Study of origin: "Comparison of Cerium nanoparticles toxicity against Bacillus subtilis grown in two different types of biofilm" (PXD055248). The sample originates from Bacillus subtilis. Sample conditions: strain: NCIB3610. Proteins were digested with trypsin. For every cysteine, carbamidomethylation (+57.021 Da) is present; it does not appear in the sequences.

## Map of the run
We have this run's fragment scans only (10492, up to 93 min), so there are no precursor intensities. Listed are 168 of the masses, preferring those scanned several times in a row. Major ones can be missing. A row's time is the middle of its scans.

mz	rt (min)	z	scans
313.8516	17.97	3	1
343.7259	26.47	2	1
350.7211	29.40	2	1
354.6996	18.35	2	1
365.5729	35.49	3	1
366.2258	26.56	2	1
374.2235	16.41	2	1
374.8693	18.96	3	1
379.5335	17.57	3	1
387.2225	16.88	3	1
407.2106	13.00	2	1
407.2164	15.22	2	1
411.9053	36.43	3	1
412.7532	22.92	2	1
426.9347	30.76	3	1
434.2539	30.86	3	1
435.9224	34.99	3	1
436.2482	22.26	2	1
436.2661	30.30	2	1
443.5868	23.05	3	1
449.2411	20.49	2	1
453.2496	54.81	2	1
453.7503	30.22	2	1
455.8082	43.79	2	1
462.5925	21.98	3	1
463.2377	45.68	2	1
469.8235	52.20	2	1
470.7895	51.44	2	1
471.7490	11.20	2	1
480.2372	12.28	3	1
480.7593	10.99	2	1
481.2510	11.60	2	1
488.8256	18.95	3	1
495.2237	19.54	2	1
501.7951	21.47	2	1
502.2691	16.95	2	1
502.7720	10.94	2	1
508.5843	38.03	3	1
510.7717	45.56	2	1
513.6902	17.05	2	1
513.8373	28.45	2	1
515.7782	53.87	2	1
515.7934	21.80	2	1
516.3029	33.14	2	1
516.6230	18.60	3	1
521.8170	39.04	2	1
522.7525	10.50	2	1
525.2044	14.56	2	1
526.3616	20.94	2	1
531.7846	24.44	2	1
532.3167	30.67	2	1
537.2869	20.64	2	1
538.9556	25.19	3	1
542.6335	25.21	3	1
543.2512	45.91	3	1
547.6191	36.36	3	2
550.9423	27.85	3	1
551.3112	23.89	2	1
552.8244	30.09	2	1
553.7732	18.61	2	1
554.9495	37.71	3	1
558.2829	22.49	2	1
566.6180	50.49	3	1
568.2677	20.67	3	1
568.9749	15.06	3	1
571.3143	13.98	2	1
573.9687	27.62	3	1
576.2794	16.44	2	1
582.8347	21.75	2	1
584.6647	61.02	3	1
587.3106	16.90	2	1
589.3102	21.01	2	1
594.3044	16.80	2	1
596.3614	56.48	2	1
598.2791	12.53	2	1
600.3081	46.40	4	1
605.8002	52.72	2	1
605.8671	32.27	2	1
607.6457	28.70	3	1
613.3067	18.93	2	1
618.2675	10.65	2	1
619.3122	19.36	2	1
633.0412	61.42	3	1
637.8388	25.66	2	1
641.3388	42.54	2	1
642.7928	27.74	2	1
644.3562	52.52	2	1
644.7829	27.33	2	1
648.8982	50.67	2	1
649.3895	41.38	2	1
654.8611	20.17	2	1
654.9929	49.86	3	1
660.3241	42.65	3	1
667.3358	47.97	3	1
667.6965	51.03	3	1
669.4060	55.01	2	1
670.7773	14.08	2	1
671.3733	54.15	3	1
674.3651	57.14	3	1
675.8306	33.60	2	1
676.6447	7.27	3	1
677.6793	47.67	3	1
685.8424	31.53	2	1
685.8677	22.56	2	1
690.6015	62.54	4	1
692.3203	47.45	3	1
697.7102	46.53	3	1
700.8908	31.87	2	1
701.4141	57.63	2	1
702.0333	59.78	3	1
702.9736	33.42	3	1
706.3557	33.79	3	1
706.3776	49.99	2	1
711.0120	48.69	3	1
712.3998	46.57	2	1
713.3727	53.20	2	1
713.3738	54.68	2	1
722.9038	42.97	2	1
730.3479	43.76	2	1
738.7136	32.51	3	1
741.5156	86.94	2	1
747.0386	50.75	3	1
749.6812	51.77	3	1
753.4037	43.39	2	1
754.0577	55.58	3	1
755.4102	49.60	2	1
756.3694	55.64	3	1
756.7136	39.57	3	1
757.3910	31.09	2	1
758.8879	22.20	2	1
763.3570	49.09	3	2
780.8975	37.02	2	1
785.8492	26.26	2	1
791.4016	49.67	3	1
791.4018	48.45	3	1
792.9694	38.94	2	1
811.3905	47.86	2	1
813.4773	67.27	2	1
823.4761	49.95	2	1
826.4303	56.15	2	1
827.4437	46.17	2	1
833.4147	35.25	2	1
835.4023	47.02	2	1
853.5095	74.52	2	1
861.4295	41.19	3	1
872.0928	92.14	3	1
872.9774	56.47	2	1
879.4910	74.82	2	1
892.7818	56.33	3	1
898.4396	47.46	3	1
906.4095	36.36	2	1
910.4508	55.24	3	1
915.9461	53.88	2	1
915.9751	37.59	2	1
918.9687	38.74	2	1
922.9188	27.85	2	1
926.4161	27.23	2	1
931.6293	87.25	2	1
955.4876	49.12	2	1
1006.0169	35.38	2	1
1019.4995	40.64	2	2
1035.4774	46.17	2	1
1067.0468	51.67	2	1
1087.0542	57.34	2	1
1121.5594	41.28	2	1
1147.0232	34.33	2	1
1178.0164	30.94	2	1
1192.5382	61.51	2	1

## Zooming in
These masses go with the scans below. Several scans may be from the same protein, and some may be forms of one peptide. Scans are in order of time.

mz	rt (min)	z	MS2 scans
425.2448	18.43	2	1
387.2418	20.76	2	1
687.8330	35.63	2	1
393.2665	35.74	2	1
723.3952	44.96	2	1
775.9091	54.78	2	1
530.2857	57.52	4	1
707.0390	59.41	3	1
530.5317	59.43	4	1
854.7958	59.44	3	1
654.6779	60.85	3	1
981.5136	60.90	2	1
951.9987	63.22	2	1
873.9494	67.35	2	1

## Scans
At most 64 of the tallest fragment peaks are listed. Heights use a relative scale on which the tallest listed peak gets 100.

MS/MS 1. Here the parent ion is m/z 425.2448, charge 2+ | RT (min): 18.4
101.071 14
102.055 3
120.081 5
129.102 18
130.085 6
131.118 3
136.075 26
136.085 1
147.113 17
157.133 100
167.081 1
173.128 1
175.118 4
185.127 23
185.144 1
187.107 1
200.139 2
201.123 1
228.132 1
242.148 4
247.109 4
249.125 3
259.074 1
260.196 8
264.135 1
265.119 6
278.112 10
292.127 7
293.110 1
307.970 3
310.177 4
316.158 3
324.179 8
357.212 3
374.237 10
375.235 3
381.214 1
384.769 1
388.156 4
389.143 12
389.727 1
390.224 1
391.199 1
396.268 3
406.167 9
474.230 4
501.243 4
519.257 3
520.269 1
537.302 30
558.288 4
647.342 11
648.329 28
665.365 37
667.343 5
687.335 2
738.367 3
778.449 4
Interpreted peaks: y1 +K = 147.11 | y2 +I = 260.20 | y3 +N = 374.24 | y4 +Y = 537.30 | y5 +Q = 665.37 | y6 +L = 778.45 | y6^2 = 389.73 | b2 +AL = 185.13 | y1-18 = 129.10 | y1-17 = 130.09 | y3-17 = 357.21 | y4-17 = 520.27 | y5-17 = 648.33 | y6-17^2 = 381.21 | a2 = 157.13 | NI-28 internal = 200.14 | NI internal = 228.13 | LQ internal = 242.15 | QY-28 internal = 264.14 | YN internal = 278.11 | QY internal = 292.13 | YNI internal = 391.20 | LQYN internal = 519.26 | immonium Q = 101.07 | immonium Y = 136.08
Candidate: ALQYNIK [near certain]

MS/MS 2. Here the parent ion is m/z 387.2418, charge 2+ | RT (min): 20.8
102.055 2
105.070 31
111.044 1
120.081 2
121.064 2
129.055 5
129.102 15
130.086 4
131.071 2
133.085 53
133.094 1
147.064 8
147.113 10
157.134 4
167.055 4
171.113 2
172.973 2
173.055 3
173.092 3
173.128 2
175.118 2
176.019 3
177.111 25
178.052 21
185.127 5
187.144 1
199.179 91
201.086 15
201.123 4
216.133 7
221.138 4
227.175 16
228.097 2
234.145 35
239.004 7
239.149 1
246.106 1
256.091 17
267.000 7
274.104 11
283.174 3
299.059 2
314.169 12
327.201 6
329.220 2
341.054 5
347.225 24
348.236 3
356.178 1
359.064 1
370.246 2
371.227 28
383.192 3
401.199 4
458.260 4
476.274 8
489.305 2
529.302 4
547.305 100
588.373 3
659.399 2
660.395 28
Interpreted peaks: y1 +K = 147.11 | y2 +S = 234.15 | y3 +L = 347.23 | y4 +E = 476.27 | y5 +A = 547.31 | y6 +I = 660.40 | b2 +LI = 227.18 | y1-18 = 129.10 | y1-17 = 130.09 | y2-18 = 216.13 | y3-18 = 329.22 | y4-18 = 458.26 | y5-18 = 529.30 | a2 = 199.18 | IA-28 internal = 157.13 | AE-28 internal = 173.09 | LS-28 internal = 173.13 | IA internal = 185.13 | AE internal = 201.09 | LS internal = 201.12 | IAE internal = 314.17 | immonium E = 102.06
Candidate: LIAELSK [near certain]

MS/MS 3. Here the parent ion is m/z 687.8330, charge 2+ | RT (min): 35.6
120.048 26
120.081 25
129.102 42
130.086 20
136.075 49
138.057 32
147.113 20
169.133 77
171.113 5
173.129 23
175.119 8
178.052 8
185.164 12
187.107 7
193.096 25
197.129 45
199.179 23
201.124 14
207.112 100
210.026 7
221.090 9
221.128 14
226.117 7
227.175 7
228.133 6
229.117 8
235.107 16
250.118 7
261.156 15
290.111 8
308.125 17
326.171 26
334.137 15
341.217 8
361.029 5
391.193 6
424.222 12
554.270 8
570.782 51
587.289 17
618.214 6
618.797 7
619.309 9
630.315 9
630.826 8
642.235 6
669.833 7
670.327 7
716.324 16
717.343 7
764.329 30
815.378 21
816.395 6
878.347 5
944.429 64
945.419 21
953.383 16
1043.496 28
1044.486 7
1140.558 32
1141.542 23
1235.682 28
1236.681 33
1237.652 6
Interpreted peaks: y1 +K = 147.11 | y2 +N = 261.16 | y3 +Y = 424.22 | y4 +Y = 587.29 | y5 +E = 716.32 | y7 +EV = 944.43 | y8 +V = 1043.50 | y9 +P = 1140.56 | y9^2 = 570.78 | b2 +SF = 235.11 | y1-18 = 129.10 | y1-17 = 130.09 | a2 = 207.11 | PVE internal = 326.17 | PVEVEY internal = 717.34 | immonium F = 120.08 | immonium Y = 136.08
Candidate: SFPVEVEYYNK [near certain]

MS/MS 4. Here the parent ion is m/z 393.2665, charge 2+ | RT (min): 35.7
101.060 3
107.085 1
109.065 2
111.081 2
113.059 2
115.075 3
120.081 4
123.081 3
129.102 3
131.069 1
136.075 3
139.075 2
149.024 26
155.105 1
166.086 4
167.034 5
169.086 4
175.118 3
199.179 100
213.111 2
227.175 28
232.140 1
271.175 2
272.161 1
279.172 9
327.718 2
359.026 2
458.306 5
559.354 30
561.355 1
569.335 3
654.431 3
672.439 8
Interpreted peaks: y1 +R = 175.12 | y4 +GLL = 458.31 | y5 +T = 559.35 | y6 +L = 672.44 | b2 +IL = 227.18 | y2-17 = 271.18 | y6-18 = 654.43 | y6-18^2 = 327.72 | a2 = 199.18 | LTG internal = 272.16
Candidate: ILTGLLR [toss-up]; ILTGILR [toss-up]

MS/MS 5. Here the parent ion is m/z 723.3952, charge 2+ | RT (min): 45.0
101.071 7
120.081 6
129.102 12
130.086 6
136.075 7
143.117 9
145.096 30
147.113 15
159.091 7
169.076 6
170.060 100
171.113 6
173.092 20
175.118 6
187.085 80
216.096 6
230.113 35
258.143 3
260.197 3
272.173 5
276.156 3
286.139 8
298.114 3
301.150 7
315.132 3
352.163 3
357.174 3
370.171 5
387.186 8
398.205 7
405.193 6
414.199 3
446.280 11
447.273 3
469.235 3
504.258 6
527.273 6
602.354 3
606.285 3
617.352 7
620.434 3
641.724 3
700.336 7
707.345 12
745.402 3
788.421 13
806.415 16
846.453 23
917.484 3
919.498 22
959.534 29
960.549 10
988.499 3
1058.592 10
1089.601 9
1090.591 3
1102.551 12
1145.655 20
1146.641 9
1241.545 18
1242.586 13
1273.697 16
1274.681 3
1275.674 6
Interpreted peaks: y1 +R = 175.12 | y6 = 707.35 | y7 +V = 806.42 | y8 +L = 919.50 | y10 +GI = 1089.60 | y12 +DA = 1275.67 | b2 +AV = 171.11 | b3 +D = 286.14 | b4 +A = 357.17 | b5 +G = 414.20 | b6 +I = 527.27 | a2 = 143.12 | a3 = 258.14
Candidate: AVDAGILVTICTGR [very likely]

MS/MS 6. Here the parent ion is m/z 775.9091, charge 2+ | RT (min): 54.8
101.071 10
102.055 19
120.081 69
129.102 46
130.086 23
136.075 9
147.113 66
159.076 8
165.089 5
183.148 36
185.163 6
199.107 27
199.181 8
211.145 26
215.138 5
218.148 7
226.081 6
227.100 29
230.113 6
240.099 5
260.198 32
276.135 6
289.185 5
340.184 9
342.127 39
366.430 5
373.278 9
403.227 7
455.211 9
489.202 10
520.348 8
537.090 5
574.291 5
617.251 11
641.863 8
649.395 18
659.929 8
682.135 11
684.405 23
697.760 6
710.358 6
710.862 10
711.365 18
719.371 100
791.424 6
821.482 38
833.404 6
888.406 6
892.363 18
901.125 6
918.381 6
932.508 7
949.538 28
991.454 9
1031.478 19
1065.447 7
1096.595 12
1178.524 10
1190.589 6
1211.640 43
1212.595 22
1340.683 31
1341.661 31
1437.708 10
Interpreted peaks: y1 +K = 147.11 | y2 +L = 260.20 | y3 +L = 373.28 | y4 +F = 520.35 | y5 +E = 649.40 | y7 +TA = 821.48 | y8 +Q = 949.54 | y9 +F = 1096.60 | y10 +D = 1211.64 | y11 +E = 1340.68 | y12 +P = 1437.71 | y12^2 = 719.37 | b2 +LP = 211.15 | b3 +E = 340.18 | b4 +D = 455.21 | b9 = 1031.48 | b10 +F = 1178.52 | y1-18 = 129.10 | y1-17 = 130.09 | y8-17 = 932.51 | y12-18^2 = 710.36 | y12-17^2 = 710.86 | a2 = 183.15 | QT internal = 230.11 | FQ internal = 276.14 | PEDF internal = 489.20 | immonium Q = 101.07 | immonium E = 102.06 | immonium F = 120.08
Candidate: LPEDFQTAEFLLK [near certain]

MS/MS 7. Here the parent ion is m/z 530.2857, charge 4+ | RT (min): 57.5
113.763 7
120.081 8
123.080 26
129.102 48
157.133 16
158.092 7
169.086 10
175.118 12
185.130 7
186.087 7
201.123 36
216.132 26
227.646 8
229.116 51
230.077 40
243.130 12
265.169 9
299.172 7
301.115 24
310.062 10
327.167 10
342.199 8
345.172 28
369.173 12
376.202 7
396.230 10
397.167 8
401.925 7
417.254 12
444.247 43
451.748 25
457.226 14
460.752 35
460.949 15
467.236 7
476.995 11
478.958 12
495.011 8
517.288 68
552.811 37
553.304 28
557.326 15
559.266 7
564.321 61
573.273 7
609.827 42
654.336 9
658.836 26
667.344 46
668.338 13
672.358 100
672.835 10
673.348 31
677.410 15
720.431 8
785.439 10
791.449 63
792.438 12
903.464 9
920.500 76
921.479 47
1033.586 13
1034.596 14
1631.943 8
Interpreted peaks: y1 +R = 175.12 | y3 +NK = 417.25 | y4 +F = 564.32 | y5 +I = 677.41 | y6 +N = 791.45 | y6^2 = 396.23 | y7 +E = 920.50 | y7^2 = 460.75 | y8 +I = 1033.59 | y8^2 = 517.29 | y9^2 +A = 552.81 | y10^2 +N = 609.83 | y11^2 +D = 667.34 | b2 +SK = 216.13 | b3 +E = 345.17 | b4 +V = 444.25 | b5 +L = 557.33 | b6 +D = 672.36 | b7 +I = 785.44 | y1-17 = 158.09 | y7-17 = 903.46 | y7-18^2 = 451.75 | y11-17^2 = 658.84 | b3-18 = 327.17 | b6-18 = 654.34 | AI-28 internal = 157.13 | AI internal = 185.13 | NA internal = 186.09 | EV-28 internal = 201.12 | EV internal = 229.12 | DN internal = 230.08 | NAI internal = 299.17 | DNA internal = 301.12 | EVL internal = 342.20 | EVLD internal = 457.23 | immonium F = 120.08 | y8 iso1 = 1034.60
Candidate: SKEVLDIDNAIENIFNKR [near certain]

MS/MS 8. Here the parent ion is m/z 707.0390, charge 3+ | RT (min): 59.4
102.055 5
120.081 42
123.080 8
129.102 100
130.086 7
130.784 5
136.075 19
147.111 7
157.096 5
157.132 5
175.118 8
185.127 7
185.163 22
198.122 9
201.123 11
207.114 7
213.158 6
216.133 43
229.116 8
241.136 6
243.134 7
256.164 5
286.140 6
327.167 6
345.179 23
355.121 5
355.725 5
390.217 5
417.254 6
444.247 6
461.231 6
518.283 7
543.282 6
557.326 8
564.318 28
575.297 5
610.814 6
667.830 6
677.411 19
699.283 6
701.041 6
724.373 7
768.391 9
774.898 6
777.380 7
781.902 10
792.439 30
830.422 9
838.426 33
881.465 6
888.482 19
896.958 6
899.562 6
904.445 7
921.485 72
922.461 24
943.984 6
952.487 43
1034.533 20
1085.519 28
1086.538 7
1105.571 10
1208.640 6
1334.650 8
Compared with scan 7, the neutral mass is about 0.98 Da heavier. Recurring here: that scan's b2, b3, b4, b5, y1, y3, y4 and y5. Moved by the same mass, divided by the ion's charge: scan 7's y6 to 792.44, y7 to 921.49, y11^2 to 667.83.
Interpreted peaks: y1 +R = 175.12 | y3 +NK = 417.25 | y4 +F = 564.32 | y5 +I = 677.41 | y6 +N(deam) = 792.44 | y7 +E = 921.49 | y11 = 1334.65 | y11^2 = 667.83 | y12^2 +I = 724.37 | y13^2 +D = 781.90 | y14^2 +L = 838.43 | y16^2 +EV = 952.49 | b2 +SK = 216.13 | b3 +E = 345.18 | b4 +V = 444.25 | b5 +L = 557.33 | b10^2 = 543.28 | y7-17 = 904.45 | y16-17^2 = 943.98 | b2-18 = 198.12 | b3-18 = 327.17 | precursor-18^3 = 701.04 | AI-28 internal = 157.13 | AI internal = 185.13 | VL-28 internal = 185.16 | EV-28 internal = 201.12 | VL internal = 213.16 | EV internal = 229.12 | IE internal = 243.13 | immonium E = 102.06 | immonium F = 120.08
Candidate: SKEVLDIDNAIEN(deam)IFNKR [near certain]

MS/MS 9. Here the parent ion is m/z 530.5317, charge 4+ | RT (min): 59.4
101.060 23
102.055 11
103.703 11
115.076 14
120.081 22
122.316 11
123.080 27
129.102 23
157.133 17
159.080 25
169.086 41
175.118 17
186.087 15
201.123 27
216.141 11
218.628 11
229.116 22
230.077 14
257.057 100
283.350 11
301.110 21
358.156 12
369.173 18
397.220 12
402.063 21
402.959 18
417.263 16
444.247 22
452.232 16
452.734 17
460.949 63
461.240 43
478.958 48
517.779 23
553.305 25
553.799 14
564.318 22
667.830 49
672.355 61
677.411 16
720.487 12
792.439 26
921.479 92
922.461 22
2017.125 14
Same neutral mass as scan 8, at another charge and at about the same time. Shared peaks include that scan's b4, y1, y3, y4, y5, y6, y7 and y11^2.
Interpreted peaks: y1 +R = 175.12 | y3 +NK = 417.26 | y4 +F = 564.32 | y5 +I = 677.41 | y6 +N(deam) = 792.44 | y7 +E = 921.48 | y7^2 = 461.24 | y8^2 +I = 517.78 | y9^2 +A = 553.31 | y11^2 +DN = 667.83 | b4 = 444.25 | b6 +LD = 672.36 | y7-18^2 = 452.23 | y7-17^2 = 452.73 | NA internal = 186.09 | EV-28 internal = 201.12 | EV internal = 229.12 | DN internal = 230.08 | immonium E = 102.06 | immonium F = 120.08
Candidate: SKEVLDIDNAIEN(deam)IFNKR [near certain]

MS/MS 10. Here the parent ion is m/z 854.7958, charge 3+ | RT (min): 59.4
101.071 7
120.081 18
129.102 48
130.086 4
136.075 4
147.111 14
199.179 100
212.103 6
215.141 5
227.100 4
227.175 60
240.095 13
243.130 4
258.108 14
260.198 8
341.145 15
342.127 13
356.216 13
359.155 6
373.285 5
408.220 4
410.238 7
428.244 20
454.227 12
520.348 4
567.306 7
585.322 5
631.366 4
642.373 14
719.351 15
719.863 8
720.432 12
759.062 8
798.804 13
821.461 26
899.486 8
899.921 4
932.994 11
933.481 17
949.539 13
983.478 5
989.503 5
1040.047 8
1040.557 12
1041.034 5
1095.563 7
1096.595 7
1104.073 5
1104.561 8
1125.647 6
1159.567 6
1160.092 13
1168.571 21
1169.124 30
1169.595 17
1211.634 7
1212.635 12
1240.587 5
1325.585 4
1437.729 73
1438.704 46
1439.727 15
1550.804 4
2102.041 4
Relative to scan 6, this peptide measures about 1011.56 Da heavier. The peaks in common include scan 6's y1, y2, y3, y4, y8, y9, y10 and y12.
Interpreted peaks: y1 +K = 147.11 | y2 +L = 260.20 | y3 +L = 373.29 | y4 +F = 520.35 | y6 +AE = 720.43 | y7 +T = 821.46 | y8 +Q = 949.54 | y9 +F = 1096.60 | y10 +D = 1211.63 | y12 +PE = 1437.73 | y13 +L = 1550.80 | y16^2 +GEK = 932.99 | y18^2 +TI = 1040.05 | y19^2 +Q = 1104.07 | b2 +II = 227.18 | b3 +E = 356.22 | b5 +QT = 585.32 | b10 = 1125.65 | b19^2 = 1095.56 | y1-18 = 129.10 | y1-17 = 130.09 | y20-17^2 = 1160.09 | b5-18 = 567.31 | a2 = 199.18 | PE internal = 227.10 | EQ-18 internal = 240.10 | EQ internal = 258.11 | EQT-18 internal = 341.15 | PED internal = 342.13 | EQT internal = 359.16 | immonium Q = 101.07 | immonium F = 120.08 | y18^2 iso1 = 1040.56
Candidate: IIEQTIGEKLPEDFQTAEFLLK [near certain]

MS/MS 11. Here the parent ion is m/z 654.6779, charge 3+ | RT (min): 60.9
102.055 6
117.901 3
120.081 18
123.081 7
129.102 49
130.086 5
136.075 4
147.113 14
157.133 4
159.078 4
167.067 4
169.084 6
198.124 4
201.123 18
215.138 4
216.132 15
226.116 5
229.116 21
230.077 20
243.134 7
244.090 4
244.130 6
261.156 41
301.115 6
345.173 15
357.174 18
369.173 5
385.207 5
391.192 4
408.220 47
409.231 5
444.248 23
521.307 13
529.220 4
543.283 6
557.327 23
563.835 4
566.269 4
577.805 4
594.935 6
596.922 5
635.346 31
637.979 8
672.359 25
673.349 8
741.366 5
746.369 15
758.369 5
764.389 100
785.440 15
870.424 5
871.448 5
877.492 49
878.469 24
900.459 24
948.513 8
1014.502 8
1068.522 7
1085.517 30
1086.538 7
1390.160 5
Relative to scan 7, the neutral mass is about 156.10 Da lighter. The peaks in common include scan 7's b2, b3, b4, b5, b6 and b7. Moved by the same mass: that scan's y3 to 261.16 (y2 here), y4 to 408.22 (y3 here), y5 to 521.31 (y4 here), y6 to 635.35 (y5 here), y7 to 764.39 (y6 here).
Interpreted peaks: y1 +K = 147.11 | y2 +N = 261.16 | y3 +F = 408.22 | y4 +I = 521.31 | y5 +N = 635.35 | y6 +E = 764.39 | y7 +I = 877.49 | y8 +A = 948.51 | b2 +SK = 216.13 | b3 +E = 345.17 | b4 +V = 444.25 | b5 +L = 557.33 | b6 +D = 672.36 | b7 +I = 785.44 | b8 +D = 900.46 | b9 +N = 1014.50 | b10^2 +A = 543.28 | y1-18 = 129.10 | y1-17 = 130.09 | y2-17 = 244.13 | y3-17 = 391.19 | y6-18 = 746.37 | b2-18 = 198.12 | b10-17 = 1068.52 | EV-28 internal = 201.12 | IE-28 internal = 215.14 | EV internal = 229.12 | DN internal = 230.08 | IE internal = 243.13 | EN internal = 244.09 | DNA internal = 301.12 | IEN internal = 357.17 | immonium E = 102.06 | immonium F = 120.08
Candidate: SKEVLDIDNAIENIFNK [near certain]

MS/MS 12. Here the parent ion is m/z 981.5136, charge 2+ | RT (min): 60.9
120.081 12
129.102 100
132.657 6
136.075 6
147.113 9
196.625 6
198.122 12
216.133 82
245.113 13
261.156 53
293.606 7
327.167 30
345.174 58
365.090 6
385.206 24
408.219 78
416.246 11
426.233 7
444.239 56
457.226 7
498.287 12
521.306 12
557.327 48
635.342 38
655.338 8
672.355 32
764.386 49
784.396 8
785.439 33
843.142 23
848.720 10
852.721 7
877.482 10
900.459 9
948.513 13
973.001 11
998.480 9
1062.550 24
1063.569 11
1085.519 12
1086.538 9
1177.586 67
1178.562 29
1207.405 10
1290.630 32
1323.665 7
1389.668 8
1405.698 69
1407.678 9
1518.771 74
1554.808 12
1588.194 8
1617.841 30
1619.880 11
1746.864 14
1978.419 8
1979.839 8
Same neutral mass as scan 11, in a different charge state and at about the same time. Recurring here: scan 11's y1, y2, y3, y4, y5, y6, y7 and y8.
Interpreted peaks: y1 +K = 147.11 | y2 +N = 261.16 | y3 +F = 408.22 | y4 +I = 521.31 | y5 +N = 635.34 | y6 +E = 764.39 | y7 +I = 877.48 | y8 +A = 948.51 | y9 +N = 1062.55 | y10 +D = 1177.59 | y12 +DI = 1405.70 | y13 +L = 1518.77 | y14 +V = 1617.84 | y15 +E = 1746.86 | b2 +SK = 216.13 | b3 +E = 345.17 | b4 +V = 444.24 | b5 +L = 557.33 | b6 +D = 672.36 | b7 +I = 785.44 | b8 +D = 900.46 | b14 = 1554.81 | y1-18 = 129.10 | b2-18 = 198.12 | b3-18 = 327.17 | b4-18 = 426.23 | b6-17 = 655.34 | a4 = 416.25 | precursor-17^2 = 973.00 | EVLD internal = 457.23 | immonium F = 120.08
Candidate: SKEVLDIDNAIENIFNK [near certain]

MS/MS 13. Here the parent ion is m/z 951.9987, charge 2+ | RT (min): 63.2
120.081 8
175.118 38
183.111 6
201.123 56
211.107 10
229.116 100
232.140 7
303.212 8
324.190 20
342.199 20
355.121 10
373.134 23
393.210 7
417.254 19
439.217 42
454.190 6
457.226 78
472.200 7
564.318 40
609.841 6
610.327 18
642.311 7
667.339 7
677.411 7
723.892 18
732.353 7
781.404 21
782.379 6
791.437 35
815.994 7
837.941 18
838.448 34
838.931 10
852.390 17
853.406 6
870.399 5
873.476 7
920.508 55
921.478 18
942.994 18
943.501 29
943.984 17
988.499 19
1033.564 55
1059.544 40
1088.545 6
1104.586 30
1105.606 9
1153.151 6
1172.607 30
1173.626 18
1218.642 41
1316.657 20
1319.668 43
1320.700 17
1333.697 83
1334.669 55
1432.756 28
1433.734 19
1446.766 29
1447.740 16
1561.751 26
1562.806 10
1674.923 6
Compared with scan 7, the neutral mass is about 215.13 Da lighter. Shared peaks include that scan's y3, y4, y5, y6, y7, y8, y10^2 and y11^2. Moved by the same mass: scan 7's b4 to 229.12 (b2 here), b5 to 342.20 (b3 here), b6 to 457.23 (b4 here).
Interpreted peaks: y1 +R = 175.12 | y2 +K = 303.21 | y3 +N = 417.25 | y4 +F = 564.32 | y5 +I = 677.41 | y6 +N = 791.44 | y7 +E = 920.51 | y8 +I = 1033.56 | y10 +NA = 1218.64 | y10^2 = 609.84 | y11 +D = 1333.70 | y11^2 = 667.34 | y12 +I = 1446.77 | y12^2 = 723.89 | y13^2 +D = 781.40 | y14^2 +L = 837.94 | b2 +EV = 229.12 | b3 +L = 342.20 | b4 +D = 457.23 | y11-17 = 1316.66 | b2-18 = 211.11 | b3-18 = 324.19 | b4-18 = 439.22 | b8-17 = 853.41 | a2 = 201.12 | precursor-18^2 = 942.99 | precursor-17^2 = 943.50 | immonium F = 120.08 | y14^2 iso1 = 838.45
Candidate: EVLDIDNAIENIFNKR [near certain]

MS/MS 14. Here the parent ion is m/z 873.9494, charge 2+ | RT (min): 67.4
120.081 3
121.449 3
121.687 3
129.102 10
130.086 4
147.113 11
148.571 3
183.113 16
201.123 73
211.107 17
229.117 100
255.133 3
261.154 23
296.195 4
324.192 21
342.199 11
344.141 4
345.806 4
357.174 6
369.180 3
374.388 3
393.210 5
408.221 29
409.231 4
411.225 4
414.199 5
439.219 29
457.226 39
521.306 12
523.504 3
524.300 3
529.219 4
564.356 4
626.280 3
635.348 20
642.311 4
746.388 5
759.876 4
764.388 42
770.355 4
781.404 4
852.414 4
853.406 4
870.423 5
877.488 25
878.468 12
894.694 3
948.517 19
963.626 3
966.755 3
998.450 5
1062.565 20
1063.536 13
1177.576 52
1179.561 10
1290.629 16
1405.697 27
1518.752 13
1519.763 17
Relative to scan 13, this peptide measures about 156.10 Da lighter. Recurring here: that scan's b2, b3 and b4. Shifted by that mass: scan 13's y2 to 147.11 (y1 here), y3 to 261.15 (y2 here), y4 to 408.22 (y3 here), y5 to 521.31 (y4 here), y6 to 635.35 (y5 here).
Interpreted peaks: y1 +K = 147.11 | y2 +N = 261.15 | y3 +F = 408.22 | y4 +I = 521.31 | y5 +N = 635.35 | y6 +E = 764.39 | y7 +I = 877.49 | y8 +A = 948.52 | y9 +N = 1062.57 | y10 +D = 1177.58 | y12 +DI = 1405.70 | y13 +L = 1518.75 | b2 +EV = 229.12 | b3 +L = 342.20 | b4 +D = 457.23 | b8 = 870.42 | y1-18 = 129.10 | y1-17 = 130.09 | y6-18 = 746.39 | b2-18 = 211.11 | b3-18 = 324.19 | b4-18 = 439.22 | b8-18 = 852.41 | b8-17 = 853.41 | a2 = 201.12 | DID internal = 344.14 | IEN internal = 357.17 | IDNA internal = 414.20 | immonium F = 120.08 | y13 iso1 = 1519.76
Candidate: EVLDIDNAIENIFNK [near certain]

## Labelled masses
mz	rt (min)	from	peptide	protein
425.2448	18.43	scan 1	ALQYNIK	phoB
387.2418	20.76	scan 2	LIAELSK	pdxS
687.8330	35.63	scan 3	SFPVEVEYYNK	cdaR
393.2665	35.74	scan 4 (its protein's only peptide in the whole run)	ILTGLLR (only a guess)	ywaE, if the peptide is right (rests on one peptide)
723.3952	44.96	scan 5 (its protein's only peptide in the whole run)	AVDAGILVTICTGR	ywtE (rests on one peptide)
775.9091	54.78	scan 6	LPEDFQTAEFLLK	accD
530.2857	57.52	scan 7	SKEVLDIDNAIENIFNKR	phoB
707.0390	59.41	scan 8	SKEVLDIDNAIEN(deam)IFNKR	phoB
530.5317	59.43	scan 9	SKEVLDIDNAIEN(deam)IFNKR	phoB
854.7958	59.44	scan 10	IIEQTIGEKLPEDFQTAEFLLK	accD
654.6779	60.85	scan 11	SKEVLDIDNAIENIFNK	phoB
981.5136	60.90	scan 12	SKEVLDIDNAIENIFNK	phoB
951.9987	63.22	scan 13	EVLDIDNAIENIFNKR	phoB
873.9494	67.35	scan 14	EVLDIDNAIENIFNK	phoB

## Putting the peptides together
- Scans 1, 7, 8, 9, 11, 12, 13 and 14: 5 peptides of Alkaline phosphatase 3 (phoB, P19405). These scans cover residues 392-409 and 452-458 of its 462 residues.
- Scans 6 and 10: 2 peptides of Acetyl-coenzyme A carboxylase carboxyl transferase subunit beta (accD, C0SP93). These scans cover residues 234-255 of its 290 residues.